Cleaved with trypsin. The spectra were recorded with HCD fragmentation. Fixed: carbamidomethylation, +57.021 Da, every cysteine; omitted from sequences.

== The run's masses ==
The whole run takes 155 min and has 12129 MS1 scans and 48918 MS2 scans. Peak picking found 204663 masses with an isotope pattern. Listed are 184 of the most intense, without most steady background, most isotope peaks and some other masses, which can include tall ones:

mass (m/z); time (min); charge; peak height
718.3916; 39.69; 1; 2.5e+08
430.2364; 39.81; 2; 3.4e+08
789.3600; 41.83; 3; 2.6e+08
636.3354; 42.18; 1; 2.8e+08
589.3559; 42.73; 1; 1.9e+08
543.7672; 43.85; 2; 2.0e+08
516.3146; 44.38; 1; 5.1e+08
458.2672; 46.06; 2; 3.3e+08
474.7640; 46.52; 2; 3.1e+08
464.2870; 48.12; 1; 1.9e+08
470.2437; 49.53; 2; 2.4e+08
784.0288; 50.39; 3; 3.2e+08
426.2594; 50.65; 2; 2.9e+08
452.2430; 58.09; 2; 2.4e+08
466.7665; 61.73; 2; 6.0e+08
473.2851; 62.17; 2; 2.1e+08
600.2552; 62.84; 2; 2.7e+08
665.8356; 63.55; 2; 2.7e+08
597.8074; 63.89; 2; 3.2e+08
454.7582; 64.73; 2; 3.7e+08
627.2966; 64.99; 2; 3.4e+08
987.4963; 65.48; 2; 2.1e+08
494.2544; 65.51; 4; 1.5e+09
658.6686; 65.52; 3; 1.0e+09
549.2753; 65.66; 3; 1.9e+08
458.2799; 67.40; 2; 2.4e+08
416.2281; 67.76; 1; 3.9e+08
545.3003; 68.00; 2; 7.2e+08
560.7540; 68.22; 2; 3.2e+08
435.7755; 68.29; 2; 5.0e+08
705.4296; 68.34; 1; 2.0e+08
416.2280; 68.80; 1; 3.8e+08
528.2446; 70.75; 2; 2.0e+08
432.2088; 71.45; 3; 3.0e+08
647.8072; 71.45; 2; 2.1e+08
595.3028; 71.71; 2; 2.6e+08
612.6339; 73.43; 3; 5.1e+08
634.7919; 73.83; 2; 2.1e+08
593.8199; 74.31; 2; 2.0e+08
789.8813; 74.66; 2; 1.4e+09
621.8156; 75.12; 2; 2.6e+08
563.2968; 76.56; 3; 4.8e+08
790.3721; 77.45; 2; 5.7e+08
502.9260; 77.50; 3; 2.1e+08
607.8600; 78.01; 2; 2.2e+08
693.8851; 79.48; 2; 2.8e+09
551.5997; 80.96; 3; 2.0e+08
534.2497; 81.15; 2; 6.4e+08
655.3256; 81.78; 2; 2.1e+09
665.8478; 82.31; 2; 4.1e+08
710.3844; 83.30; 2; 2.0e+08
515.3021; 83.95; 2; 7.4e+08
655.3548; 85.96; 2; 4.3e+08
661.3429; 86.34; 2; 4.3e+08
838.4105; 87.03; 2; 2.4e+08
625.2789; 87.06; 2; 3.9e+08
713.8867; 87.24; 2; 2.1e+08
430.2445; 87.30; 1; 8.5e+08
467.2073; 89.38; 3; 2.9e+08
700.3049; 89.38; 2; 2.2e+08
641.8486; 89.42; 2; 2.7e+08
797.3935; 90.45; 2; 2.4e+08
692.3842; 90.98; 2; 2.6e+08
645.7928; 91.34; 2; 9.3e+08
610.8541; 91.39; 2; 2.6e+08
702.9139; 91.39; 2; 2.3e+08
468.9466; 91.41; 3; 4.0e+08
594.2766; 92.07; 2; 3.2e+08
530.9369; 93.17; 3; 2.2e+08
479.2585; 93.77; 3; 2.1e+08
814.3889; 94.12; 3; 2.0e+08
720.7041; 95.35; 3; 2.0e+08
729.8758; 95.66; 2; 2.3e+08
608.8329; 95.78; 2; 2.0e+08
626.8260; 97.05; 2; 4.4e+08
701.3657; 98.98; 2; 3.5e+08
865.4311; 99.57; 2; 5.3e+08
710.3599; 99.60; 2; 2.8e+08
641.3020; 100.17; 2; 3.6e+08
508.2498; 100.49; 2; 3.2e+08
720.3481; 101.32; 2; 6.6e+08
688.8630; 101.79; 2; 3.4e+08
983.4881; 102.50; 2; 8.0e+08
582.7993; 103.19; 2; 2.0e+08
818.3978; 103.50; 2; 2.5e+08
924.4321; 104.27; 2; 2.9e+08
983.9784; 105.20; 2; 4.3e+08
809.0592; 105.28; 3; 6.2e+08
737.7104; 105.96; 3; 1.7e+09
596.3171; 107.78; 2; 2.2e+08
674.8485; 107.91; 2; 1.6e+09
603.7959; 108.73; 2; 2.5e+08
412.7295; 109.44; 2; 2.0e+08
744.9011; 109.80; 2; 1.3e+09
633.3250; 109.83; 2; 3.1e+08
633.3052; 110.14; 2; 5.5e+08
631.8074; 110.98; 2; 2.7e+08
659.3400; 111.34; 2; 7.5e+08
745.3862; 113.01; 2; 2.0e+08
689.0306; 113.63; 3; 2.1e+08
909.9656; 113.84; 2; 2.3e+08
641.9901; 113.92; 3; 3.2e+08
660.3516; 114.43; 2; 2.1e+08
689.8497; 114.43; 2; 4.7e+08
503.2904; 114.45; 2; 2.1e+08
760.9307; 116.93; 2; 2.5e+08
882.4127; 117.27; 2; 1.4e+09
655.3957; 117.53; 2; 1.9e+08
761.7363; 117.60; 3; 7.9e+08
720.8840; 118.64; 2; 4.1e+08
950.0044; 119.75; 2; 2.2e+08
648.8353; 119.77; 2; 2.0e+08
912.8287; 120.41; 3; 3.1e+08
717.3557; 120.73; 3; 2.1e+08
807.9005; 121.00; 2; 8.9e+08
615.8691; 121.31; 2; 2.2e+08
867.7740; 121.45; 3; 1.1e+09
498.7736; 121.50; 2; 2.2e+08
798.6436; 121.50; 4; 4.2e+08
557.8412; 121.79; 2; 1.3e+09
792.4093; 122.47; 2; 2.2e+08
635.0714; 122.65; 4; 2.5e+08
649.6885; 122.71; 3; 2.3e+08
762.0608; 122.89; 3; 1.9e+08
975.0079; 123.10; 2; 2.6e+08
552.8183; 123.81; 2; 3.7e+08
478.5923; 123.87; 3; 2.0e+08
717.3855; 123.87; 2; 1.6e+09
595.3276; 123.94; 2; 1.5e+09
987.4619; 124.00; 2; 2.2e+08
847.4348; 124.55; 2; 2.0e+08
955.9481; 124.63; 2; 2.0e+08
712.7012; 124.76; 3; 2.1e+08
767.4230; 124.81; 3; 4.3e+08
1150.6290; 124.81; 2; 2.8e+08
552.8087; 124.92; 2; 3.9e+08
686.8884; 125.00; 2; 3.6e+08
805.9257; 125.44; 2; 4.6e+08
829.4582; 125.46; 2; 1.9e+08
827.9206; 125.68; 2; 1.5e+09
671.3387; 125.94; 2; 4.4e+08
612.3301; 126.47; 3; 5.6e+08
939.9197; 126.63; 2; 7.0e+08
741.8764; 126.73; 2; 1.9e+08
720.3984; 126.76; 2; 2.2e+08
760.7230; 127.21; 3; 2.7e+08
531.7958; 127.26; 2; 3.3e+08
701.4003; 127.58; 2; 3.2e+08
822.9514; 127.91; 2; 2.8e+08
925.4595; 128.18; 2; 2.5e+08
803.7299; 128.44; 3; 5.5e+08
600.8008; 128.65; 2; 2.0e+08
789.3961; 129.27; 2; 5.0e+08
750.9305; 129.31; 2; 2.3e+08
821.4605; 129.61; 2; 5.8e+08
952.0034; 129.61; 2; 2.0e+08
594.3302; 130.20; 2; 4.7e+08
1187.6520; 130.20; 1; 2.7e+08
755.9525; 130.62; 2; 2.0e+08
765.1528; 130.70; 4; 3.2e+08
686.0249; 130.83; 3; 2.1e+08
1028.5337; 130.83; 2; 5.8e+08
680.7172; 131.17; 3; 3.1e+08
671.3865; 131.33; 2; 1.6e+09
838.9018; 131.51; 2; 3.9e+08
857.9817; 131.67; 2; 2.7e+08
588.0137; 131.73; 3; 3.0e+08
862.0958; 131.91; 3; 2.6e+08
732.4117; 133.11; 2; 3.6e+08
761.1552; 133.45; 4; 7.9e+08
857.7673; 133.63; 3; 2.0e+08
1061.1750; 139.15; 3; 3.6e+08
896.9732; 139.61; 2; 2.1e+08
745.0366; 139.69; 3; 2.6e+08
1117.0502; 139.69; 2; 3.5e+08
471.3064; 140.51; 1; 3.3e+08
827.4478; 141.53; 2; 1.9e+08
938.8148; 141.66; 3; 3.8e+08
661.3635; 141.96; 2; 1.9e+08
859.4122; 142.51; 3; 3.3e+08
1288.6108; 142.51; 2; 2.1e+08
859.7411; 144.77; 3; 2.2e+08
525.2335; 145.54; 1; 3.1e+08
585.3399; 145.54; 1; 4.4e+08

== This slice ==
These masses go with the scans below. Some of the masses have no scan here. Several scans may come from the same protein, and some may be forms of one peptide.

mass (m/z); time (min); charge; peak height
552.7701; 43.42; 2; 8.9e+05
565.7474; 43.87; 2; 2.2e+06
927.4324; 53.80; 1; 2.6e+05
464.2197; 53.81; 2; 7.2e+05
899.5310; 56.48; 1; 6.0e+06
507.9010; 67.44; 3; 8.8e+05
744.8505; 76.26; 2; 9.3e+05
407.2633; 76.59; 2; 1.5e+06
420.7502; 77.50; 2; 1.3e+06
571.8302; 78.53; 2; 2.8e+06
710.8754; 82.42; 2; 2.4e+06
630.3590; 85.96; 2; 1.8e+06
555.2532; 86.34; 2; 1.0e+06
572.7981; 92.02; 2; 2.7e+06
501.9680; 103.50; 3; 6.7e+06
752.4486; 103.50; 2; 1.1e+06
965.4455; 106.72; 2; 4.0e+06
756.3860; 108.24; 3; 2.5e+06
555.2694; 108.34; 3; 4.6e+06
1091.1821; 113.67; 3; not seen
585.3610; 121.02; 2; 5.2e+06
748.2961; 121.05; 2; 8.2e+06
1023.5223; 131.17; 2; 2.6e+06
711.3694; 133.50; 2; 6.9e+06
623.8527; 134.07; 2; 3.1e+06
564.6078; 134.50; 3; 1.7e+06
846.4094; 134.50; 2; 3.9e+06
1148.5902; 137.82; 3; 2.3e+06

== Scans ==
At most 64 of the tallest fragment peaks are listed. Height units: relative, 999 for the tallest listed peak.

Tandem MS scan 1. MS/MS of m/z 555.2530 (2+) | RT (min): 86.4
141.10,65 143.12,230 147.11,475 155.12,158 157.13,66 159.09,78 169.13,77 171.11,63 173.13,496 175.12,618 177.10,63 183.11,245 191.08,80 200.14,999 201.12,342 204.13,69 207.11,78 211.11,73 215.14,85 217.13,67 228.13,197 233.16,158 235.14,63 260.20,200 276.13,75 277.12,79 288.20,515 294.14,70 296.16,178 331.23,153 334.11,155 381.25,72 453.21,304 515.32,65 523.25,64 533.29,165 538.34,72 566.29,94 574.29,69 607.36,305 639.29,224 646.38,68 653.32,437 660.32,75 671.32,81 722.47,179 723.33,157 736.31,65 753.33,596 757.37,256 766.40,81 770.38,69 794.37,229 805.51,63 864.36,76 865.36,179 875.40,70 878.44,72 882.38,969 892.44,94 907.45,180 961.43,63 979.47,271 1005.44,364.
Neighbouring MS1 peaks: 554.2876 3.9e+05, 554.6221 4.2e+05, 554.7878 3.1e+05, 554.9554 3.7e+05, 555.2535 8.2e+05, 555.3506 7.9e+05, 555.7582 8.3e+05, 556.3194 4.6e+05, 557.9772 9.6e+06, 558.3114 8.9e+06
Possible identities:
1. NLENWYDR - 0.99
Source protein: Membrane protein containing HD superfamily hydrolase domain (Bd1486, Q6MMY4)
Peak identities:
| m/z | ion |
|---|---|
| 159.09 | imm. W |
| 175.12 | y(1)+ |
| 200.14 | a(2)+ |
| 211.11 | b(2)-NH3+ |
| 228.13 | b(2)+ |
| 453.21 | y(3)+ |
| 639.29 | y(4)+ |
| 736.31 | y(5)-NH3+ |
| 753.33 | y(5)+ |
| 864.36 | y(6)-H2O+ |
| 882.38 | y(6)+ |
Probably co-isolated: SILAAEFNDK (2+), giving y(1)+ 147.11, b(2)+ 201.12, y(4)+ 523.25, y(6)+ 723.33, y(7)+ 794.37, y(8)+ 907.45

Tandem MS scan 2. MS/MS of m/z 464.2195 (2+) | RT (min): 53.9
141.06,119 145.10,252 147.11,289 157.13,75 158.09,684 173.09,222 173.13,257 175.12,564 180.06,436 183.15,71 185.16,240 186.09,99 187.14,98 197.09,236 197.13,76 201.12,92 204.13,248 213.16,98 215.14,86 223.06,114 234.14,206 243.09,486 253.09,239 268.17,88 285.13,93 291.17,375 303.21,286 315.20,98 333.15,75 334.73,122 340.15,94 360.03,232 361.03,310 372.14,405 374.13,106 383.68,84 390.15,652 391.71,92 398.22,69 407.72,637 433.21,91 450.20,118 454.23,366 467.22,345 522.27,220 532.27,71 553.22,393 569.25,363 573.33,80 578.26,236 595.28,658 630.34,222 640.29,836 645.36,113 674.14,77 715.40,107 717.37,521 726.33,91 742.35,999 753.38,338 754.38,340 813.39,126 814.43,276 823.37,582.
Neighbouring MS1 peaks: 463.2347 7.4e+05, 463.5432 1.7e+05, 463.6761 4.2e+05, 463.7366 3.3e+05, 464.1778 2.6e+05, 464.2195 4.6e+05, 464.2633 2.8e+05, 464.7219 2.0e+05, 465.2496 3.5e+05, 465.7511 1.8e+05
Possible identities:
1. NAFQYER - 0.98
Source protein: Amine oxidase, flavin-containing (Bd2540, Q6MK71)
Peak identities:
| m/z | ion |
|---|---|
| 158.09 | a(2)+ |
| 175.12 | y(1)+ |
| 186.09 | b(2)+ |
| 333.15 | b(3)+ |
| 450.20 | y(3)-NH3+ |
| 467.22 | y(3)+ |
| 578.26 | y(4)-NH3+ |
| 595.28 | y(4)+ |
| 742.35 | y(5)+ |
| 813.39 | y(6)+ |

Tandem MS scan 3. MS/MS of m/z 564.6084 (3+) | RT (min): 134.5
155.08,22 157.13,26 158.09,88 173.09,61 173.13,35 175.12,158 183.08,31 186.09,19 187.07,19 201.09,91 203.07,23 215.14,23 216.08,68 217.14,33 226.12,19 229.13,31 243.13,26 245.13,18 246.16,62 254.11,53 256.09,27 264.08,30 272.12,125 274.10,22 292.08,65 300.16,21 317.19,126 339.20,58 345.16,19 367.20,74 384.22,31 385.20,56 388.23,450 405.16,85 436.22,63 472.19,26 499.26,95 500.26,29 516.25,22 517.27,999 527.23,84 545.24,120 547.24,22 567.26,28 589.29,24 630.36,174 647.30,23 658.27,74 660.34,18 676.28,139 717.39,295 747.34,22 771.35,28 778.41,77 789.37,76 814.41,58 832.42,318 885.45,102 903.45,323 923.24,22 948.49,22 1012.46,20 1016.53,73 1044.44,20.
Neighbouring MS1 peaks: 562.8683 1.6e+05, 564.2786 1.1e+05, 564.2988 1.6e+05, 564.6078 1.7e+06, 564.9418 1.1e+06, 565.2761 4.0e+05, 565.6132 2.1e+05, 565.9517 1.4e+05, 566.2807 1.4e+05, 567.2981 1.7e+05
Possible identities:
1. EAALCMLADSIEAAAR - 0.99
Source protein: Membrane protein containing HD superfamily hydrolase domain (Bd1486, Q6MMY4)
Peak identities:
| m/z | ion |
|---|---|
| 158.09 | y(1)-NH3+ |
| 173.09 | a(2)+ |
| 175.12 | y(1)+ |
| 183.08 | b(2)-H2O+ |
| 187.07 | int. AD |
| 201.09 | b(2)+ |
| 203.07 | int. DS |
| 215.14 | int. IE-CO |
| 217.14 | int. ML-CO |
| 229.13 | y(2)-NH3+ |
| 243.13 | int. IE |
| 245.13 | int. ML |
| 246.16 | y(2)+ |
| 254.11 | b(3)-H2O+ |
| 264.08 | int. CM-CO |
| 272.12 | b(3)+ |
| 292.08 | int. CM |
| 317.19 | y(3)+ |
| 345.16 | int. ALC |
| 367.20 | b(4)-H2O+ |
| 388.23 | y(4)+ |
| 405.16 | int. LCM |
| 499.26 | y(5)-H2O+ |
| 500.26 | y(10)-NH3++ |
| 517.27 | y(5)+ |
| 527.23 | b(5)-H2O+ |
| 545.24 | b(5)+ |
| 630.36 | y(6)+ |
| 658.27 | b(6)-H2O+ |
| 676.28 | b(6)+ |
| 717.39 | y(7)+ |
| 771.35 | b(7)-H2O+ |
| 789.37 | b(7)+ |
| 814.41 | y(8)-H2O+ |
| 832.42 | y(8)+ |
| 885.45 | y(9)-H2O+ |
| 903.45 | y(9)+ |
| 1016.53 | y(10)+ |

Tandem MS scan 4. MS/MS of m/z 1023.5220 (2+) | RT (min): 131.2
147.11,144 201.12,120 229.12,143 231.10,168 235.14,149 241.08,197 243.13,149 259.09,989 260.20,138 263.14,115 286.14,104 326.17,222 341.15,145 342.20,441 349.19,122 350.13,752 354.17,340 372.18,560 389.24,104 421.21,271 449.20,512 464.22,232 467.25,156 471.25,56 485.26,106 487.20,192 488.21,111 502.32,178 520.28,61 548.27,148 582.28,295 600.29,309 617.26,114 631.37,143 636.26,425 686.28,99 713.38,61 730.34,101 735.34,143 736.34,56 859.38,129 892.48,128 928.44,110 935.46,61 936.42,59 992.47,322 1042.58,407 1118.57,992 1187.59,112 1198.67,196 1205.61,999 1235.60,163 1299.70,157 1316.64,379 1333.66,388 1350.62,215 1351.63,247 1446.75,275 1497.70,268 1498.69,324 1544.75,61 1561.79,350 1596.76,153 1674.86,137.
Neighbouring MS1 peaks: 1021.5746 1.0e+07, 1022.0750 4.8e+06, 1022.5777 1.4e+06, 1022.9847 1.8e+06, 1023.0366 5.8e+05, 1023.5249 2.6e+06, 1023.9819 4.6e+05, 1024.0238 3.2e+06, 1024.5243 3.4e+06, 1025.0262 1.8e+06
Possible identities:
1. EEILDLQSPENFELELK - 0.99
Source protein: Membrane protein containing HD superfamily hydrolase domain (Bd1486, Q6MMY4)
Peak identities:
| m/z | ion |
|---|---|
| 147.11 | y(1)+ |
| 201.12 | int. LD-CO |
| 229.12 | int. LD |
| 231.10 | a(2)+ |
| 241.08 | b(2)-H2O+ |
| 243.13 | int. EI |
| 259.09 | b(2)+ |
| 260.20 | y(2)+ |
| 341.15 | int. PEN |
| 342.20 | int. ILD |
| 354.17 | b(3)-H2O+ |
| 372.18 | b(3)+ |
| 389.24 | y(3)+ |
| 467.25 | b(4)-H2O+ |
| 485.26 | b(4)+ |
| 502.32 | y(4)+ |
| 582.28 | b(5)-H2O+ |
| 600.29 | b(5)+ |
| 617.26 | int. PENFE |
| 631.37 | y(5)+ |
| 713.38 | b(6)+ |
| 730.34 | int. PENFEL |
| 892.48 | y(7)+ |
| 1118.57 | y(9)+ |
| 1187.59 | y(10)-H2O+ |
| 1205.61 | y(10)+ |
| 1316.64 | y(11)-NH3+ |
| 1333.66 | y(11)+ |
| 1446.75 | y(12)+ |
| 1544.75 | y(13)-NH3+ |
| 1561.79 | y(13)+ |
| 1674.86 | y(14)+ |

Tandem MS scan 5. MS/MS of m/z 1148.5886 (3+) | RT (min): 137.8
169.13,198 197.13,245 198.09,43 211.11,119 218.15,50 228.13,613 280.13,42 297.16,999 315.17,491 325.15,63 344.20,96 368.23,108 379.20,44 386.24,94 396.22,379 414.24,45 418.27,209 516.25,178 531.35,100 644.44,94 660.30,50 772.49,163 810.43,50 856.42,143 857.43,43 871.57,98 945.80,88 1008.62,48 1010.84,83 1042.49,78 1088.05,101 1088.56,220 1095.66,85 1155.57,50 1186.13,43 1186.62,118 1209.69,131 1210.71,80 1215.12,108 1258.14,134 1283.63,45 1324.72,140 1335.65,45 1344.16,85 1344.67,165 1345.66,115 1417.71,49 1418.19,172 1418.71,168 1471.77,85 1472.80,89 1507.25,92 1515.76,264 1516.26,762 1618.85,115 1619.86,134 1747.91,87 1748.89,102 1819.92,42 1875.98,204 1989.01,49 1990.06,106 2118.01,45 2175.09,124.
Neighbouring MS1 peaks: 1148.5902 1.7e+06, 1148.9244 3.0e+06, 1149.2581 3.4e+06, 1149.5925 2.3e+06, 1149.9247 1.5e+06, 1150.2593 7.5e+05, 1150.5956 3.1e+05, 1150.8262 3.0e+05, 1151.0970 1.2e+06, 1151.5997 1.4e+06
Possible identities:
1. VQSVPVFGDSGPVGELGAEFFDNSHVQLLSLAK - 0.99
Source protein: Amine oxidase, flavin-containing (Bd2540, Q6MK71)
Peak identities:
| m/z | ion |
|---|---|
| 169.13 | int. VP-CO |
| 197.13 | int. VP |
| 211.11 | b(2)-NH3+ |
| 218.15 | y(2)+ |
| 228.13 | b(2)+ |
| 297.16 | b(3)-H2O+ |
| 315.17 | b(3)+ |
| 344.20 | int. PVF |
| 386.24 | a(4)+ |
| 396.22 | b(4)-H2O+ |
| 414.24 | b(4)+ |
| 418.27 | y(4)+ |
| 516.25 | int. PVFGD |
| 531.35 | y(5)+ |
| 644.44 | y(6)+ |
| 772.49 | y(7)+ |
| 871.57 | y(8)+ |
| 1008.62 | y(9)+ |
| 1088.05 | y(20)++ |
| 1088.56 | y(20)++ iso1 |
| 1095.66 | y(10)+ |
| 1186.13 | y(22)++ |
| 1186.62 | y(22)++ iso1 |
| 1209.69 | y(11)+ |
| 1258.14 | y(24)++ |
| 1324.72 | y(12)+ |
| 1335.65 | y(26)-NH3++ |
| 1344.16 | y(26)++ |
| 1344.67 | y(26)++ iso1 |
| 1417.71 | y(27)++ |
| 1471.77 | y(13)+ |
| 1507.25 | y(29)-NH3++ |
| 1515.76 | y(29)++ |
| 1516.26 | y(29)++ iso1 |
| 1618.85 | y(14)+ |
| 1619.86 | y(14)+ iso1 |
| 1747.91 | y(15)+ |
| 1875.98 | y(17)+ |
| 1989.01 | y(18)+ |
| 2175.09 | y(20)+ |

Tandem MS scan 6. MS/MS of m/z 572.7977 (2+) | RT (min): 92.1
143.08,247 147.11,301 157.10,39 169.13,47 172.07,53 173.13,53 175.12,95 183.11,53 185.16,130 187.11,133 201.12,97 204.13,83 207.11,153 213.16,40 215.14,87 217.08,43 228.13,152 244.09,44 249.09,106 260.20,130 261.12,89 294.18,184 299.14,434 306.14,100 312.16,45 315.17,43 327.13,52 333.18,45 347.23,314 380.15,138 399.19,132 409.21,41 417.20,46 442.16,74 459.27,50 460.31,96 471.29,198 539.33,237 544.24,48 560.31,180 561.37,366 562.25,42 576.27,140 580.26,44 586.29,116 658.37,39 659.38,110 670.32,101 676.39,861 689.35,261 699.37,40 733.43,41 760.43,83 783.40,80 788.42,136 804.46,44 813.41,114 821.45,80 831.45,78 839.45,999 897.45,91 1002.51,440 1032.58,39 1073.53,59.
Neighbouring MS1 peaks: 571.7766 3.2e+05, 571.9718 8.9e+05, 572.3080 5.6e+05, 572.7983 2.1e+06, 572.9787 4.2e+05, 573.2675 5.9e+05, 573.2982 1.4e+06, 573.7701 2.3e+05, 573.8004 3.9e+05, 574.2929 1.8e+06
Possible identities:
1. AAYYDTLSLK - 0.99
Source protein: Amine oxidase, flavin-containing (Bd2540, Q6MK71)
Peak identities:
| m/z | ion |
|---|---|
| 143.08 | b(2)+ |
| 147.11 | y(1)+ |
| 173.13 | int. LS-CO |
| 183.11 | int. LS-H2O |
| 201.12 | int. LS |
| 215.14 | int. TL |
| 217.08 | int. DT |
| 260.20 | y(2)+ |
| 299.14 | int. YY-CO |
| 306.14 | b(3)+ |
| 327.13 | int. YY |
| 347.23 | y(3)+ |
| 380.15 | int. YDT |
| 417.20 | int. DTLS |
| 442.16 | int. YYD |
| 460.31 | y(4)+ |
| 561.37 | y(5)+ |
| 658.37 | y(6)-H2O+ |
| 676.39 | y(6)+ |
| 821.45 | y(7)-H2O+ |
| 839.45 | y(7)+ |
| 1002.51 | y(8)+ |

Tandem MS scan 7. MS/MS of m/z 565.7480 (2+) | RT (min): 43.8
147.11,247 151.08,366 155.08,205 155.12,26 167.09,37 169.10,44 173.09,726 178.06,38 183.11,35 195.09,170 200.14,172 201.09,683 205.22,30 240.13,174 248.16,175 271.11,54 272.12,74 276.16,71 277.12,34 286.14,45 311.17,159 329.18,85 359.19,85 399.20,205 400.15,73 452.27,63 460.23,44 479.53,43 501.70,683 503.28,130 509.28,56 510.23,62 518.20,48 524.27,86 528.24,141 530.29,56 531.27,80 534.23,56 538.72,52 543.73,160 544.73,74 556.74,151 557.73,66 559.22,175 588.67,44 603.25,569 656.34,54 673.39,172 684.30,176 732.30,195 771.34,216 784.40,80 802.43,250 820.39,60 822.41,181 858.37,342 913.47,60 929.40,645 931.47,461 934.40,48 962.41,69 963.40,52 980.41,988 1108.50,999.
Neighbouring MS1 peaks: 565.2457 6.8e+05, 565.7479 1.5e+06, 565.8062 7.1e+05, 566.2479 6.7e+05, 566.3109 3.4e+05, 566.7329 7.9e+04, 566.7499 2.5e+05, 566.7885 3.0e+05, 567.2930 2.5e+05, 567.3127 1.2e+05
Possible identities:
1. AEASSCFETK picked at isotope +1 - 0.90
Source protein: Lipoprotein (Bd1443, Q6MN20)
Peak identities:
| m/z | ion |
|---|---|
| 147.11 | y(1)+ |
| 173.09 | a(2)+ |
| 201.09 | b(2)+ |
| 248.16 | y(2)+ |
| 272.12 | b(3)+ |
| 359.19 | y(3)-H2O+ |
| 524.27 | y(4)+ |
| 684.30 | y(5)+ |
| 771.34 | y(6)+ |
| 858.37 | y(7)+ |
| 929.40 | y(8)+ |

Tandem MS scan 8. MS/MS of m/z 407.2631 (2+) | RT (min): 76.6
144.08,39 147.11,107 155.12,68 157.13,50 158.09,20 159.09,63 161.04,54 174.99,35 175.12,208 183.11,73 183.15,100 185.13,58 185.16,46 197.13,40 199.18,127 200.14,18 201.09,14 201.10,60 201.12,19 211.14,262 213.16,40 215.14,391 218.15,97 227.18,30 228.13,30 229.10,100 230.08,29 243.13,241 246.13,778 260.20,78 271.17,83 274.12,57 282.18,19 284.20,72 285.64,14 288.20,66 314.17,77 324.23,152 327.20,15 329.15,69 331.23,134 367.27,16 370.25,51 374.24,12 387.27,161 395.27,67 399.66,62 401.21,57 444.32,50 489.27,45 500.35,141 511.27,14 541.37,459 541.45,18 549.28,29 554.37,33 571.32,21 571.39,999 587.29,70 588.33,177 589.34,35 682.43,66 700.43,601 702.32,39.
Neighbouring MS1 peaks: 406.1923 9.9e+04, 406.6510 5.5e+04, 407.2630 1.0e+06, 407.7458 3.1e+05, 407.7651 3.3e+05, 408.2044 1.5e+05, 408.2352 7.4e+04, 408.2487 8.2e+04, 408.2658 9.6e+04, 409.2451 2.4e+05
Possible identities:
1. IEAIVIR - 0.99
Source protein: Membrane protein containing HD superfamily hydrolase domain (Bd1486, Q6MMY4)
Peak identities:
| m/z | ion |
|---|---|
| 157.13 | int. AI-CO |
| 158.09 | y(1)-NH3+ |
| 175.12 | y(1)+ |
| 185.13 | int. AI |
| 185.16 | int. IV-CO |
| 201.09 | int. EA |
| 213.16 | int. IV |
| 215.14 | a(2)+ |
| 243.13 | b(2)+ |
| 271.17 | y(2)-NH3+ |
| 284.20 | int. AIV |
| 288.20 | y(2)+ |
| 314.17 | b(3)+ |
| 370.25 | y(3)-NH3+ |
| 387.27 | y(3)+ |
| 500.35 | y(4)+ |
| 554.37 | y(5)-NH3+ |
| 571.39 | y(5)+ |
| 682.43 | y(6)-H2O+ |
| 700.43 | y(6)+ |

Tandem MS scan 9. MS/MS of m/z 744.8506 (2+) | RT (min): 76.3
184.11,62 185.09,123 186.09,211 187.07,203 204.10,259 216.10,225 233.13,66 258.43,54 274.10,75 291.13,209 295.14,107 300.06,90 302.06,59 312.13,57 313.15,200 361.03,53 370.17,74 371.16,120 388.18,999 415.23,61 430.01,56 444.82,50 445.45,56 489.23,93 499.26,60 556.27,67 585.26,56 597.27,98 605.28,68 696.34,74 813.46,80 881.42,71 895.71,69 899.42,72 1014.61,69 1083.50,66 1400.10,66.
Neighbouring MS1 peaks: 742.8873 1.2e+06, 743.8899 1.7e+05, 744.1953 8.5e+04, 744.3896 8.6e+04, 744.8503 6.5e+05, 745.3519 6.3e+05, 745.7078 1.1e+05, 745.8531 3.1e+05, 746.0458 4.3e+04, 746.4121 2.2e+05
Possible identities:
1. SAGGGLGDVGQTTPSQG - 0.90
Source protein: Membrane protein containing HD superfamily hydrolase domain (Bd1486, Q6MMY4)
Peak identities:
| m/z | ion |
|---|---|
| 185.09 | int. PS |
| 186.09 | y(2)-H2O+ |
| 187.07 | y(2)-NH3+ |
| 204.10 | y(2)+ |
| 216.10 | b(3)+ |
| 274.10 | y(3)-NH3+ |
| 291.13 | y(3)+ |
| 295.14 | int. PSQ-H2O |
| 312.13 | b(5)-H2O+ |
| 313.15 | int. PSQ |
| 370.17 | y(4)-H2O+ |
| 371.16 | y(4)-NH3+ |
| 388.18 | y(4)+ |
| 489.23 | y(5)+ |
| 597.27 | b(8)-H2O+ |
| 696.34 | b(9)-H2O+ |
| 881.42 | b(11)-H2O+ |
| 899.42 | b(11)+ |
| 1083.50 | b(13)-H2O+ |

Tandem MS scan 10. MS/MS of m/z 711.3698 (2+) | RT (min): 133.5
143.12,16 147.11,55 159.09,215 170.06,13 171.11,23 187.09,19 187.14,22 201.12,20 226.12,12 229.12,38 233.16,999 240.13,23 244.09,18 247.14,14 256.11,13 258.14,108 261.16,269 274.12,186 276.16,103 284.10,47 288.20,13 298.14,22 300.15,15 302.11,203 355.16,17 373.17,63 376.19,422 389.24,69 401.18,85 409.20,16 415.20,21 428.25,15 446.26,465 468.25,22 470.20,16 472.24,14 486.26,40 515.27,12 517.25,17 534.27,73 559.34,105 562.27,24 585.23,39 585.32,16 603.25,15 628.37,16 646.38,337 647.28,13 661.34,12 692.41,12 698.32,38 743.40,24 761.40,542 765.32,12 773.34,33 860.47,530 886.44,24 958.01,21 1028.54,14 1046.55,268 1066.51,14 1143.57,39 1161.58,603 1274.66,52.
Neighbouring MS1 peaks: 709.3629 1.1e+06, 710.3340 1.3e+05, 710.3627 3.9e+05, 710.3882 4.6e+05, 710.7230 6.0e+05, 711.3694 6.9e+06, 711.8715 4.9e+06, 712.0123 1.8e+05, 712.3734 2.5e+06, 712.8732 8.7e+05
Possible identities:
1. FLDWVDSIGLEK - 0.99
Source protein: Membrane protein containing HD superfamily hydrolase domain (Bd1486, Q6MMY4)
Peak identities:
| m/z | ion |
|---|---|
| 143.12 | int. IG-CO |
| 147.11 | y(1)+ |
| 159.09 | imm. W |
| 171.11 | int. IG |
| 201.12 | int. SI |
| 229.12 | int. LD |
| 233.16 | a(2)+ |
| 258.14 | y(2)-H2O+ |
| 261.16 | b(2)+ |
| 274.12 | int. DW-CO |
| 276.16 | y(2)+ |
| 300.15 | int. GLE |
| 302.11 | int. DW |
| 373.17 | int. DSIG |
| 376.19 | b(3)+ |
| 389.24 | y(3)+ |
| 401.18 | int. DWV |
| 415.20 | int. LDW |
| 428.25 | y(4)-H2O+ |
| 446.26 | y(4)+ |
| 515.27 | y(9)-NH3++ |
| 534.27 | a(4)+ |
| 559.34 | y(5)+ |
| 562.27 | b(4)+ |
| 628.37 | y(6)-H2O+ |
| 646.38 | y(6)+ |
| 661.34 | b(5)+ |
| 743.40 | y(7)-H2O+ |
| 761.40 | y(7)+ |
| 860.47 | y(8)+ |
| 1028.54 | y(9)-H2O+ |
| 1046.55 | y(9)+ |
| 1143.57 | y(10)-H2O+ |
| 1161.58 | y(10)+ |
| 1274.66 | y(11)+ |

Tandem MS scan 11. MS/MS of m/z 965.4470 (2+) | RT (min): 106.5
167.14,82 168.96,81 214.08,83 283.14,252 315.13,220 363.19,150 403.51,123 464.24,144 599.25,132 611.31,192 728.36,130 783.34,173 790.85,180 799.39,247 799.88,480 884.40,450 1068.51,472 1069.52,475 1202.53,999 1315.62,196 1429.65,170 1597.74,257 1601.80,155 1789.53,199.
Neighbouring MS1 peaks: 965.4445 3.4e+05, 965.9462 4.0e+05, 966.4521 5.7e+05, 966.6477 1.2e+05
Possible identities:
1. SGSTPANLGNFTGDFTSEK - 0.99
Source protein: Amine oxidase, flavin-containing (Bd2540, Q6MK71)
Peak identities:
| m/z | ion |
|---|---|
| 214.08 | b(3)-H2O+ |
| 283.14 | int. PAN |
| 315.13 | b(4)-H2O+ |
| 363.19 | y(3)+ |
| 464.24 | y(4)+ |
| 611.31 | y(5)+ |
| 728.36 | b(8)+ |
| 783.34 | y(7)+ |
| 790.85 | y(15)-NH3++ |
| 799.39 | y(15)++ |
| 884.40 | y(8)+ |
| 1202.53 | y(11)+ |
| 1315.62 | y(12)+ |
| 1429.65 | y(13)+ |
| 1597.74 | y(15)+ |

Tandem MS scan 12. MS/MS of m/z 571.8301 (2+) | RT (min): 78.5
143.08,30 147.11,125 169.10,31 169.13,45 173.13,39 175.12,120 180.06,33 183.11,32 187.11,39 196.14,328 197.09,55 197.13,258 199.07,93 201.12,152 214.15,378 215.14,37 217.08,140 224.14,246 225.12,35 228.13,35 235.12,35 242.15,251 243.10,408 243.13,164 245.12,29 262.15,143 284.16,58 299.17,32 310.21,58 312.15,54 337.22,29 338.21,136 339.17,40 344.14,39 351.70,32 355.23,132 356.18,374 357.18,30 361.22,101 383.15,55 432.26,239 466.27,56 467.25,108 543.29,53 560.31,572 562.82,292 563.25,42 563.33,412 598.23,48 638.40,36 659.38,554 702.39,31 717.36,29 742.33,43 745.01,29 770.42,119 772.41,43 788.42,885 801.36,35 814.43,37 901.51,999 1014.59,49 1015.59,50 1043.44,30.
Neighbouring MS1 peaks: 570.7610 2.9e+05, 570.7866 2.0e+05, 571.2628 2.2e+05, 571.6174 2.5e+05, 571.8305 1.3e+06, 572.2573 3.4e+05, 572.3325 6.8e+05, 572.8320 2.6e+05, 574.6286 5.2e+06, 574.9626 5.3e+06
Possible identities:
1. QLIEVQAVSR - 0.99
Source protein: Amine oxidase, flavin-containing (Bd2540, Q6MK71)
Peak identities:
| m/z | ion |
|---|---|
| 169.10 | int. VS-H2O |
| 175.12 | y(1)+ |
| 187.11 | int. VS |
| 214.15 | a(2)+ |
| 215.14 | int. IE-CO |
| 224.14 | b(2)-H2O+ |
| 225.12 | b(2)-NH3+ |
| 228.13 | int. VQ |
| 242.15 | b(2)+ |
| 243.13 | int. IE |
| 245.12 | y(2)-NH3+ |
| 262.15 | y(2)+ |
| 299.17 | int. VQA |
| 337.22 | b(3)-H2O+ |
| 338.21 | b(3)-NH3+ |
| 339.17 | int. EVQ-H2O |
| 355.23 | b(3)+ |
| 357.18 | int. EVQ |
| 361.22 | y(3)+ |
| 432.26 | y(4)+ |
| 466.27 | b(4)-H2O+ |
| 467.25 | b(4)-NH3+ |
| 543.29 | y(5)-NH3+ |
| 560.31 | y(5)+ |
| 562.82 | p-H2O++ |
| 659.38 | y(6)+ |
| 770.42 | y(7)-H2O+ |
| 788.42 | y(7)+ |
| 901.51 | y(8)+ |
| 1014.59 | y(9)+ |
| 1015.59 | y(9)+ iso1 |

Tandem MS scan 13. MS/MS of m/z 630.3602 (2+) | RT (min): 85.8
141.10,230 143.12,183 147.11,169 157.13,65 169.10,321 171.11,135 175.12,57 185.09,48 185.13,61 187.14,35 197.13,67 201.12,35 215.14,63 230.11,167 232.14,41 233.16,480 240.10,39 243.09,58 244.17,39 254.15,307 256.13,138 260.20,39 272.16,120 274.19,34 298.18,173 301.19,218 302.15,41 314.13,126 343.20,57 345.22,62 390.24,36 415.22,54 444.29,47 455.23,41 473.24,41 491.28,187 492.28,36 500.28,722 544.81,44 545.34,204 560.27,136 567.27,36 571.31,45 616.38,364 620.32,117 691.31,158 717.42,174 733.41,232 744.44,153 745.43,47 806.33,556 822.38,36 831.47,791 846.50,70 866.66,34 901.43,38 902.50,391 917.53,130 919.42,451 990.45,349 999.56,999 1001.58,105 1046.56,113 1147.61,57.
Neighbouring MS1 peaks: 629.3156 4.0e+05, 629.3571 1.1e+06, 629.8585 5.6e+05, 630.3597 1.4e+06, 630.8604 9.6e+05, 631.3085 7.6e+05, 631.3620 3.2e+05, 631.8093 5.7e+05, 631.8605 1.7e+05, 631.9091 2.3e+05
Possible identities:
1. FIPASQATVLGR - 0.99
Source protein: Membrane protein containing HD superfamily hydrolase domain (Bd1486, Q6MMY4)
Peak identities:
| m/z | ion |
|---|---|
| 141.10 | int. PA-CO |
| 143.12 | int. LG-CO |
| 169.10 | int. PA |
| 171.11 | int. LG |
| 175.12 | y(1)+ |
| 201.12 | int. TV |
| 232.14 | y(2)+ |
| 233.16 | a(2)+ |
| 256.13 | int. PAS |
| 345.22 | y(3)+ |
| 444.29 | y(4)+ |
| 455.23 | int. PASQA |
| 491.28 | y(10)-H2O++ |
| 500.28 | y(10)++ |
| 545.34 | y(5)+ |
| 616.38 | y(6)+ |
| 744.44 | y(7)+ |
| 831.47 | y(8)+ |
| 902.50 | y(9)+ |
| 999.56 | y(10)+ |
Probably co-isolated: GTLALDMSGDGPK (2+), giving y(1)+ 147.11, y(2)+ 244.17, b(3)+ 272.16, y(3)+ 301.19, b(4)+ 343.20, y(5)+ 473.24, y(6)+ 560.27, b(6)+ 571.31, y(7)+ 691.31, y(8)+ 806.33, y(9)+ 919.42, y(10)+ 990.45

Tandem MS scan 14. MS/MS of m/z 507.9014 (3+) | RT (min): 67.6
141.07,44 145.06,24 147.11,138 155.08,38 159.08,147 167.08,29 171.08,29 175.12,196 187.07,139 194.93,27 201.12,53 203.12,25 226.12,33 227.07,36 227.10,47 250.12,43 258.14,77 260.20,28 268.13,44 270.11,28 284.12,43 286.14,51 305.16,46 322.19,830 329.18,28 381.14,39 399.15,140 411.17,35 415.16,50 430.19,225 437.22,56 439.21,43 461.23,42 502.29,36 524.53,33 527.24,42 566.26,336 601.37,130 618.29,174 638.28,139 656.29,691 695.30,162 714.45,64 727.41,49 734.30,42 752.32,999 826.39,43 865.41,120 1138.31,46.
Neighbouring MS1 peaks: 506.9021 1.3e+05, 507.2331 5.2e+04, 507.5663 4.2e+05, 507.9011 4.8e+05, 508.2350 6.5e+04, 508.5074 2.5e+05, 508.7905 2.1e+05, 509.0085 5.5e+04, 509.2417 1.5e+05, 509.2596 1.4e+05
Possible identities:
1. KEDGPEIGEEDFR picked at isotope +1 - 0.99
Source protein: Membrane protein containing HD superfamily hydrolase domain (Bd1486, Q6MMY4)
Peak identities:
| m/z | ion |
|---|---|
| 155.08 | int. GP |
| 159.08 | int. GE-CO |
| 175.12 | y(1)+ |
| 187.07 | int. GE |
| 227.10 | int. PE |
| 258.14 | b(2)+ |
| 284.12 | int. GPE |
| 305.16 | y(2)-NH3+ |
| 322.19 | y(2)+ |
| 399.15 | int. EDGP |
| 430.19 | b(4)+ |
| 437.22 | y(3)+ |
| 527.24 | b(5)+ |
| 566.26 | y(4)+ |
| 638.28 | b(6)-H2O+ |
| 656.29 | b(6)+ |
| 695.30 | y(5)+ |
| 734.30 | y(6)-H2O+ |
| 752.32 | y(6)+ |
| 826.39 | b(8)+ |
| 865.41 | y(7)+ |

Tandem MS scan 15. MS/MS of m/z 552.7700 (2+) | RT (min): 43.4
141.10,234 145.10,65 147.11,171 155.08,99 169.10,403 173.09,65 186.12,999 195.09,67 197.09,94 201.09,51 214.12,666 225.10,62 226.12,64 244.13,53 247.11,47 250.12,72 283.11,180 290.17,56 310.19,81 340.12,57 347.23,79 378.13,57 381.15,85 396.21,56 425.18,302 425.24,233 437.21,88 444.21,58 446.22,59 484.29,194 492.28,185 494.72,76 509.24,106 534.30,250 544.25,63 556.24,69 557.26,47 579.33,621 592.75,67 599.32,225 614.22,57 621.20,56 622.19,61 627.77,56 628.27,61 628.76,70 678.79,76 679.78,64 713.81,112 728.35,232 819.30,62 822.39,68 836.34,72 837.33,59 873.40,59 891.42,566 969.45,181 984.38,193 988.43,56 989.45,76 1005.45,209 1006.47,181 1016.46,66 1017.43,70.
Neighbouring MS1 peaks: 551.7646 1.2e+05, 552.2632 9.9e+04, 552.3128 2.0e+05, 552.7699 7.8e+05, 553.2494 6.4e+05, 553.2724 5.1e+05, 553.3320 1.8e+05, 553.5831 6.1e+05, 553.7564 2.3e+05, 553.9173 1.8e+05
Possible identities:
1. VNYEDHSLK - 0.99
Source protein: Membrane protein containing HD superfamily hydrolase domain (Bd1486, Q6MMY4)
Peak identities:
| m/z | ion |
|---|---|
| 147.11 | y(1)+ |
| 186.12 | a(2)+ |
| 197.09 | b(2)-NH3+ |
| 214.12 | b(2)+ |
| 225.10 | int. HS |
| 340.12 | int. DHS |
| 347.23 | y(3)+ |
| 437.21 | y(7)-H2O++ |
| 446.22 | y(7)++ |
| 484.29 | y(4)+ |
| 494.72 | y(8)-NH3++ |
| 544.25 | p-NH3++ |
| 599.32 | y(5)+ |
| 728.35 | y(6)+ |
| 873.40 | y(7)-H2O+ |
| 891.42 | y(7)+ |
| 988.43 | y(8)-NH3+ |
| 1005.45 | y(8)+ |

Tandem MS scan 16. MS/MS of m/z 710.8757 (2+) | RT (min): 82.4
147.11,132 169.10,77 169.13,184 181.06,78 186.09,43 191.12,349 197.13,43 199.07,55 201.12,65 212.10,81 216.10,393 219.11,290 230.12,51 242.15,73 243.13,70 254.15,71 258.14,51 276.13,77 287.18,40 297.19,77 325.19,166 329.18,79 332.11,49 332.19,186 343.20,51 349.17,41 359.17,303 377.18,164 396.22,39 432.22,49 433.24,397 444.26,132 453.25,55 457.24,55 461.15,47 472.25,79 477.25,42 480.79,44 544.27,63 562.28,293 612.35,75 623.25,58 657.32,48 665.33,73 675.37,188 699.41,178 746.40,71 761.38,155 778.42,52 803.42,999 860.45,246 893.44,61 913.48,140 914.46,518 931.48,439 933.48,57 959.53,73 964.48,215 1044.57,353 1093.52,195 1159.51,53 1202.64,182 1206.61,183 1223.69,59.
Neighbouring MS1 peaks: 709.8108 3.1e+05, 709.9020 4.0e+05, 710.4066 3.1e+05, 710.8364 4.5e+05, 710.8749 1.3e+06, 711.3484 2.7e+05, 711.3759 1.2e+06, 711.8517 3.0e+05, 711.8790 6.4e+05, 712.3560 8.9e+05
Possible identities:
1. FAGTLQGAIETGQK - 0.99
Source protein: Amine oxidase, flavin-containing (Bd2540, Q6MK71)
Peak identities:
| m/z | ion |
|---|---|
| 147.11 | y(1)+ |
| 186.09 | int. QG |
| 191.12 | a(2)+ |
| 212.10 | int. AGT-H2O |
| 219.11 | b(2)+ |
| 230.12 | int. AGT |
| 242.15 | int. LQ |
| 243.13 | int. IE |
| 258.14 | y(2)-NH3+ |
| 276.13 | b(3)+ |
| 332.19 | y(3)+ |
| 359.17 | b(4)-H2O+ |
| 377.18 | b(4)+ |
| 433.24 | y(4)+ |
| 457.24 | y(9)-H2O++ |
| 472.25 | b(5)-H2O+ |
| 544.27 | y(5)-H2O+ |
| 562.28 | y(5)+ |
| 675.37 | y(6)+ |
| 746.40 | y(7)+ |
| 803.42 | y(8)+ |
| 913.48 | y(9)-H2O+ |
| 914.46 | y(9)-NH3+ |
| 931.48 | y(9)+ |
| 1044.57 | y(10)+ |
| 1202.64 | y(12)+ |

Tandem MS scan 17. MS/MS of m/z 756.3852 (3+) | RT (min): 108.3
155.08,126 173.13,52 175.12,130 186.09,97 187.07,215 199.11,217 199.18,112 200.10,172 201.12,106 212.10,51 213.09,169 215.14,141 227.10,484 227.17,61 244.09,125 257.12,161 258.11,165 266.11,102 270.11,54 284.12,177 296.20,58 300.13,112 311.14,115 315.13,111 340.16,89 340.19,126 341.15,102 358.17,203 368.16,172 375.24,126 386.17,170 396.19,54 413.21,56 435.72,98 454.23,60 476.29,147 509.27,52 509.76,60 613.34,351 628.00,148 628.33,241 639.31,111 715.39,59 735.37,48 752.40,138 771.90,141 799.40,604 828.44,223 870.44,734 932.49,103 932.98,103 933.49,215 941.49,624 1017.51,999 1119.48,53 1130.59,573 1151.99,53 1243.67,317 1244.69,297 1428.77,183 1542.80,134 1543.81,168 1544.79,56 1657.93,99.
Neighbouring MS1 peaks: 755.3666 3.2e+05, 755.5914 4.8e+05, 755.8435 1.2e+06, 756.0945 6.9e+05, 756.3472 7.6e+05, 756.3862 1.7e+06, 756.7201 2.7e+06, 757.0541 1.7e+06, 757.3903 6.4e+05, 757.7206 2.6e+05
Possible identities:
1. GAAGEPELNGQLLFAGEHTSLR - 0.98
Source protein: Amine oxidase, flavin-containing (Bd2540, Q6MK71)
Peak identities:
| m/z | ion |
|---|---|
| 173.13 | int. SL-CO |
| 175.12 | y(1)+ |
| 186.09 | int. GQ |
| 187.07 | int. GE |
| 199.11 | int. EP-CO |
| 199.18 | int. LL-CO |
| 200.10 | b(3)+ |
| 201.12 | int. SL |
| 227.10 | int. EP |
| 227.17 | int. LL |
| 257.12 | b(4)+ |
| 258.11 | int. AGE |
| 266.11 | int. GEP-H2O |
| 284.12 | int. GEP |
| 300.13 | int. NGQ |
| 340.19 | int. PEL |
| 358.17 | a(5)+ |
| 368.16 | b(5)-H2O+ |
| 375.24 | y(3)+ |
| 386.17 | b(5)+ |
| 413.21 | int. LNGQ |
| 435.72 | y(8)++ |
| 454.23 | int. PELN |
| 476.29 | y(4)+ |
| 613.34 | y(5)+ |
| 639.31 | int. PELNGQ |
| 771.90 | y(14)++ |
| 799.40 | y(7)+ |
| 828.44 | y(15)++ |
| 870.44 | y(8)+ |
| 932.49 | y(17)-H2O++ |
| 932.98 | y(17)-NH3++ |
| 933.49 | y(17)-NH3++ iso1 |
| 941.49 | y(17)++ |
| 1017.51 | y(9)+ |
| 1130.59 | y(10)+ |
| 1243.67 | y(11)+ |
| 1428.77 | y(13)+ |
| 1542.80 | y(14)+ |
| 1543.81 | y(14)+ iso1 |

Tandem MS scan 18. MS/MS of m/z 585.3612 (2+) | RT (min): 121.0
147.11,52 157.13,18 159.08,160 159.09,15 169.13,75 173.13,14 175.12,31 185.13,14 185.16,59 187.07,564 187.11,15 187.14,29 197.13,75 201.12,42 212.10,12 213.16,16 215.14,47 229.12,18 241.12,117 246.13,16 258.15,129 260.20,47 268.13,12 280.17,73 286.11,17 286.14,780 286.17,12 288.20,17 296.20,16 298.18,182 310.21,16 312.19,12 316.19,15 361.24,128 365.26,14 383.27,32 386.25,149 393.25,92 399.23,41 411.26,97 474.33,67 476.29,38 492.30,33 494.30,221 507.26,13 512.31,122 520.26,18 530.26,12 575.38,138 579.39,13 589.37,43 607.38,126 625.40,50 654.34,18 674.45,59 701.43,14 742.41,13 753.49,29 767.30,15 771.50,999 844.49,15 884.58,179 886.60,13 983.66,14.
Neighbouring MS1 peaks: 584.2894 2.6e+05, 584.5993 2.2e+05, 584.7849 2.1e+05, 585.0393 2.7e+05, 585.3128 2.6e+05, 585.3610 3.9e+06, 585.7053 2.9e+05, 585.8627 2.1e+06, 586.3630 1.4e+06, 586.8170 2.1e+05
Possible identities:
1. DAVIPVTITIK - 0.99
Source protein: Membrane protein containing HD superfamily hydrolase domain (Bd1486, Q6MMY4)
Peak identities:
| m/z | ion |
|---|---|
| 147.11 | y(1)+ |
| 159.08 | a(2)+ |
| 169.13 | int. PV-CO |
| 173.13 | int. VT-CO |
| 185.16 | int. VI-CO |
| 187.07 | b(2)+ |
| 187.14 | int. TI-CO |
| 197.13 | int. PV |
| 201.12 | int. VT |
| 213.16 | int. VI |
| 215.14 | int. TI |
| 258.15 | a(3)+ |
| 260.20 | y(2)+ |
| 268.13 | b(3)-H2O+ |
| 280.17 | int. PVT-H2O |
| 286.14 | b(3)+ |
| 298.18 | int. PVT |
| 310.21 | int. VIP |
| 316.19 | int. TIT |
| 361.24 | y(3)+ |
| 386.25 | y(7)++ |
| 399.23 | b(4)+ |
| 411.26 | int. IPVT |
| 474.33 | y(4)+ |
| 512.31 | int. PVTIT |
| 575.38 | y(5)+ |
| 674.45 | y(6)+ |
| 753.49 | y(7)-H2O+ |
| 771.50 | y(7)+ |
| 884.58 | y(8)+ |

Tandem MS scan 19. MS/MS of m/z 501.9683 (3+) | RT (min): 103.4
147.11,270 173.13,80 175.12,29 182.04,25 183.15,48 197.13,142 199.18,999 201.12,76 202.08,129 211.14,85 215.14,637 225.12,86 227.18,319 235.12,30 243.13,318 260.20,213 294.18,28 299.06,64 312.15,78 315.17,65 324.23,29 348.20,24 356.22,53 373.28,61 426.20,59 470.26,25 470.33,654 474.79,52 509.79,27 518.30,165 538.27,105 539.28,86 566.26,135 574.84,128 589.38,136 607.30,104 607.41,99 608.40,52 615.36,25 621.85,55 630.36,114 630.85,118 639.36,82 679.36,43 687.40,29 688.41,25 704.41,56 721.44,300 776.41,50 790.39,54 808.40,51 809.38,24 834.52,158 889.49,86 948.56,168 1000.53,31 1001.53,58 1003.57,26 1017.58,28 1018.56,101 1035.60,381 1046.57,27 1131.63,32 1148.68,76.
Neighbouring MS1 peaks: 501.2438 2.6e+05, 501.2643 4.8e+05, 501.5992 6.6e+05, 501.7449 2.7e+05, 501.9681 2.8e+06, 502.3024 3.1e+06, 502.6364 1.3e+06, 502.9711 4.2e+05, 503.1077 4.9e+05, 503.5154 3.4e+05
Possible identities:
1. LLELSNLNHPLLK - 0.99
Source protein: Membrane protein containing HD superfamily hydrolase domain (Bd1486, Q6MMY4)
Peak identities:
| m/z | ion |
|---|---|
| 147.11 | y(1)+ |
| 173.13 | int. LS-CO |
| 183.15 | int. PL-CO |
| 199.18 | a(2)+ |
| 201.12 | int. LS |
| 202.08 | int. SN |
| 211.14 | int. PL |
| 215.14 | int. LE-CO |
| 225.12 | int. LE-H2O |
| 227.18 | b(2)+ |
| 235.12 | int. HP |
| 243.13 | int. LE |
| 260.20 | y(2)+ |
| 315.17 | int. LSN |
| 324.23 | int. PLL |
| 348.20 | int. HPL |
| 356.22 | b(3)+ |
| 373.28 | y(3)+ |
| 470.33 | y(4)+ |
| 474.79 | y(8)++ |
| 509.79 | y(9)-NH3++ |
| 518.30 | y(9)++ |
| 574.84 | y(10)++ |
| 630.36 | y(11)-H2O++ |
| 630.85 | y(11)-NH3++ |
| 639.36 | y(11)++ |
| 687.40 | y(12)-NH3++ |
| 704.41 | y(6)-NH3+ |
| 721.44 | y(6)+ |
| 834.52 | y(7)+ |
| 948.56 | y(8)+ |
| 1017.58 | y(9)-H2O+ |
| 1035.60 | y(9)+ |
| 1148.68 | y(10)+ |

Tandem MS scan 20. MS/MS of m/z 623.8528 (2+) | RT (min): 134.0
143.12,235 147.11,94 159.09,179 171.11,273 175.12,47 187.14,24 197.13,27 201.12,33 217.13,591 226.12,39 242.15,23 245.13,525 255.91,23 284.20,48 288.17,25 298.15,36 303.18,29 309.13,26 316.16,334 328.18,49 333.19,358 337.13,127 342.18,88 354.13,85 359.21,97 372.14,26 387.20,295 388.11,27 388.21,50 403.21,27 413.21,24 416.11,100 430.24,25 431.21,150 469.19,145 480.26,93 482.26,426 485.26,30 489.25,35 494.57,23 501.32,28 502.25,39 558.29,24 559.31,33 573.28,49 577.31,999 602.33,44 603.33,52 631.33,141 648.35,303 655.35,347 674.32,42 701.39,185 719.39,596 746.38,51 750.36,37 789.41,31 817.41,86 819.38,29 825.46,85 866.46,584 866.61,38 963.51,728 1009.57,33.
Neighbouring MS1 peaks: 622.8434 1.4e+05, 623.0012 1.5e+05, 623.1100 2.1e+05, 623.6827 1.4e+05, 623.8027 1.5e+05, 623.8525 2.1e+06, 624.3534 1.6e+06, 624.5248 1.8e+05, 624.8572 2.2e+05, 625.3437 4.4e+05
Possible identities:
1. GLIPFAAPFWK - 0.99
Source protein: Amine oxidase, flavin-containing (Bd2540, Q6MK71)
Peak identities:
| m/z | ion |
|---|---|
| 143.12 | a(2)+ |
| 147.11 | y(1)+ |
| 159.09 | imm. W |
| 171.11 | b(2)+ |
| 217.13 | int. PF-CO |
| 245.13 | int. PF |
| 284.20 | b(3)+ |
| 316.16 | y(2)-NH3+ |
| 333.19 | y(2)+ |
| 387.20 | int. PFAA |
| 431.21 | int. PFW |
| 480.26 | y(3)+ |
| 482.26 | y(8)++ |
| 502.25 | int. APFW |
| 577.31 | y(4)+ |
| 631.33 | y(5)-NH3+ |
| 648.35 | y(5)+ |
| 719.39 | y(6)+ |
| 866.46 | y(7)+ |
| 963.51 | y(8)+ |
Probably co-isolated: LTLSEMAILAGLPQAPSR (3+), giving y(1)+ 175.12, y(3)+ 359.21, y(4)+ 430.24, y(6)+ 655.35, b(7)+ 746.38, y(8)+ 825.46

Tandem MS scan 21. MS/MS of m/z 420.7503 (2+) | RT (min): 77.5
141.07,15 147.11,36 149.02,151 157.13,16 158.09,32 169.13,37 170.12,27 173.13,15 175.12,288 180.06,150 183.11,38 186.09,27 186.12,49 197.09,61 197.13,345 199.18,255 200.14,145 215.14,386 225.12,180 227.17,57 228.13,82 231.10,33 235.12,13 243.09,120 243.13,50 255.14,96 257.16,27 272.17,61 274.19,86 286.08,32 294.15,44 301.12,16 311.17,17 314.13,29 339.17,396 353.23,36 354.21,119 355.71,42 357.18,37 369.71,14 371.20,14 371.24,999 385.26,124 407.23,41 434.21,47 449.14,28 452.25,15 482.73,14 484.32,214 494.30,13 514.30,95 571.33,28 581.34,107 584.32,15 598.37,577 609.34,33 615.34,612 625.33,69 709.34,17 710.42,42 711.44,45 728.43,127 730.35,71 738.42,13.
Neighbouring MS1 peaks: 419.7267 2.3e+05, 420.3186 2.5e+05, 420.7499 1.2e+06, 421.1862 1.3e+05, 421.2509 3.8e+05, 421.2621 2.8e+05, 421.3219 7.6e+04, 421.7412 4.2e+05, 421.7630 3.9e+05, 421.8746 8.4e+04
Possible identities:
1. ELNLPVR - 0.99
Source protein: Amine oxidase, flavin-containing (Bd2540, Q6MK71)
Peak identities:
| m/z | ion |
|---|---|
| 158.09 | y(1)-NH3+ |
| 169.13 | int. PV-CO |
| 175.12 | y(1)+ |
| 197.13 | int. PV |
| 200.14 | int. LN-CO |
| 215.14 | a(2)+ |
| 225.12 | b(2)-H2O+ |
| 228.13 | int. LN |
| 243.13 | b(2)+ |
| 257.16 | y(2)-NH3+ |
| 274.19 | y(2)+ |
| 339.17 | b(3)-H2O+ |
| 353.23 | y(3)-H2O+ |
| 354.21 | y(3)-NH3+ |
| 357.18 | b(3)+ |
| 371.24 | y(3)+ |
| 452.25 | b(4)-H2O+ |
| 484.32 | y(4)+ |
| 581.34 | y(5)-NH3+ |
| 598.37 | y(5)+ |
| 711.44 | y(6)+ |

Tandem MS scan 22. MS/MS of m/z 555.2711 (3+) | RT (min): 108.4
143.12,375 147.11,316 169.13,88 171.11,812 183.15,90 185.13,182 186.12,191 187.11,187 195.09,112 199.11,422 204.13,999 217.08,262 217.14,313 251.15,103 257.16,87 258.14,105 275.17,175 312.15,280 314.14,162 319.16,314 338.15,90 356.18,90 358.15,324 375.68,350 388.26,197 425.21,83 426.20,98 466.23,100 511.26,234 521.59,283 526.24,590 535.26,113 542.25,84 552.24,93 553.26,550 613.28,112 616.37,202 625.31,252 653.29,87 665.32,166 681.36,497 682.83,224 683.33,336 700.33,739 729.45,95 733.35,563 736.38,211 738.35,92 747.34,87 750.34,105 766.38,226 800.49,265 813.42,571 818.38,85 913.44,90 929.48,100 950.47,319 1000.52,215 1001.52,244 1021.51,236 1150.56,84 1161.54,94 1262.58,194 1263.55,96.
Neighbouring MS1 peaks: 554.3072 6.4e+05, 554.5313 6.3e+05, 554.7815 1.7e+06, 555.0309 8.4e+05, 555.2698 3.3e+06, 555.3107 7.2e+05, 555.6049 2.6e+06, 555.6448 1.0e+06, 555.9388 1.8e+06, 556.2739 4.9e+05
Possible identities:
1. TPTDVEAHLFSFDGK - 0.99
Source protein: Amine oxidase, flavin-containing (Bd2540, Q6MK71)
Peak identities:
| m/z | ion |
|---|---|
| 147.11 | y(1)+ |
| 171.11 | a(2)+ |
| 186.12 | y(2)-H2O+ |
| 187.11 | y(2)-NH3+ |
| 199.11 | b(2)+ |
| 204.13 | y(2)+ |
| 217.08 | int. TD |
| 251.15 | int. HL |
| 314.14 | int. PTD |
| 319.16 | y(3)+ |
| 338.15 | int. EAH |
| 426.20 | b(8)++ |
| 466.23 | y(4)+ |
| 511.26 | y(9)++ |
| 521.59 | y(14)+++ |
| 542.25 | int. PTDVE |
| 553.26 | y(5)+ |
| 613.28 | int. PTDVEA |
| 625.31 | y(11)++ |
| 682.83 | y(12)++ |
| 683.33 | y(12)++ iso1 |
| 700.33 | y(6)+ |
| 733.35 | y(13)++ |
| 750.34 | b(14)-H2O++ |
| 813.42 | y(7)+ |
| 950.47 | y(8)+ |
| 1021.51 | y(9)+ |
| 1150.56 | y(10)+ |
Probably co-isolated: GHYPAPLQALEVIQK (3+), giving b(2)+ 195.09, y(2)+ 275.17, b(3)+ 358.15, y(3)+ 388.26, b(5)+ 526.24, y(5)+ 616.37, y(6)+ 729.45, b(7)+ 736.38, y(7)+ 800.49

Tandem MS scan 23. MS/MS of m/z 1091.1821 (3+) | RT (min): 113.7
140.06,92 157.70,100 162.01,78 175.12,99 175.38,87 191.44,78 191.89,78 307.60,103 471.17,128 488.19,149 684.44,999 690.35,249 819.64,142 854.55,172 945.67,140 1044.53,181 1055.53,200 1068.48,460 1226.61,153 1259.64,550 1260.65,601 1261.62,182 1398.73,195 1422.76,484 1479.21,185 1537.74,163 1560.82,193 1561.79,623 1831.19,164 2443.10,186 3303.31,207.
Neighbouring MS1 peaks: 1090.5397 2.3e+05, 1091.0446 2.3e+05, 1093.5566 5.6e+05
Possible identities: unassigned

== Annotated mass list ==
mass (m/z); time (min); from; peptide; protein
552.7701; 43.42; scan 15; VNYEDHSLK; Membrane protein containing HD superfamily hydrolase domain (Q6MMY4)
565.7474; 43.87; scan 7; AEASSCFETK picked at isotope +1; Lipoprotein (Q6MN20)
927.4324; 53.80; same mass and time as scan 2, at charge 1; NAFQYER; Amine oxidase, flavin-containing (Q6MK71)
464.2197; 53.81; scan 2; NAFQYER; Amine oxidase, flavin-containing (Q6MK71)
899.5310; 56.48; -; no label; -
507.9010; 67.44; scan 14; KEDGPEIGEEDFR picked at isotope +1; Membrane protein containing HD superfamily hydrolase domain (Q6MMY4)
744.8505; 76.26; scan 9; SAGGGLGDVGQTTPSQG; Membrane protein containing HD superfamily hydrolase domain (Q6MMY4)
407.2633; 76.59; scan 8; IEAIVIR; Membrane protein containing HD superfamily hydrolase domain (Q6MMY4)
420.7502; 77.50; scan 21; ELNLPVR; Amine oxidase, flavin-containing (Q6MK71)
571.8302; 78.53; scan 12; QLIEVQAVSR; Amine oxidase, flavin-containing (Q6MK71)
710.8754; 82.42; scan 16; FAGTLQGAIETGQK; Amine oxidase, flavin-containing (Q6MK71)
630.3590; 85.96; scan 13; FIPASQATVLGR; Membrane protein containing HD superfamily hydrolase domain (Q6MMY4)
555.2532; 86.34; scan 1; NLENWYDR; Membrane protein containing HD superfamily hydrolase domain (Q6MMY4)
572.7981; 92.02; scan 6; AAYYDTLSLK; Amine oxidase, flavin-containing (Q6MK71)
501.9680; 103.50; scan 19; LLELSNLNHPLLK; Membrane protein containing HD superfamily hydrolase domain (Q6MMY4)
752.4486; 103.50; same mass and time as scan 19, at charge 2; LLELSNLNHPLLK; Membrane protein containing HD superfamily hydrolase domain (Q6MMY4)
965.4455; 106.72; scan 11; SGSTPANLGNFTGDFTSEK; Amine oxidase, flavin-containing (Q6MK71)
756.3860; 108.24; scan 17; GAAGEPELNGQLLFAGEHTSLR; Amine oxidase, flavin-containing (Q6MK71)
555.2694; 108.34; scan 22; TPTDVEAHLFSFDGK; Amine oxidase, flavin-containing (Q6MK71)
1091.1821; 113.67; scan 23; no label; -
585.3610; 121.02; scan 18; DAVIPVTITIK; Membrane protein containing HD superfamily hydrolase domain (Q6MMY4)
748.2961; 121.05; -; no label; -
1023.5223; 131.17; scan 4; EEILDLQSPENFELELK; Membrane protein containing HD superfamily hydrolase domain (Q6MMY4)
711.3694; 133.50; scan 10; FLDWVDSIGLEK; Membrane protein containing HD superfamily hydrolase domain (Q6MMY4)
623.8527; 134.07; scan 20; GLIPFAAPFWK; Amine oxidase, flavin-containing (Q6MK71)
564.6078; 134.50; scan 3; EAALCMLADSIEAAAR; Membrane protein containing HD superfamily hydrolase domain (Q6MMY4)
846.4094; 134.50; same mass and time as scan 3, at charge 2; EAALCMLADSIEAAAR; Membrane protein containing HD superfamily hydrolase domain (Q6MMY4)
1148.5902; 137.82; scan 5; VQSVPVFGDSGPVGELGAEFFDNSHVQLLSLAK; Amine oxidase, flavin-containing (Q6MK71)

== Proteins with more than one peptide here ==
- Scans 1, 3, 4, 8, 9, 10, 13, 14, 15, 18 and 19: 11 peptides of Membrane protein containing HD superfamily hydrolase domain (Bd1486, Q6MMY4). These scans cover residues 17-37, 195-209, 218-229, 245-261, 303-313, 558-570, 690-702, 712-727 and 788-804 of its 804 residues.
- Scans 2, 5, 6, 11, 12, 16, 17, 20, 21 and 22: 10 peptides of Amine oxidase, flavin-containing (Bd2540, Q6MK71). These scans cover residues 91-130, 134-148, 185-201, 217-226, 356-366, 369-387 and 469-504 of its 512 residues.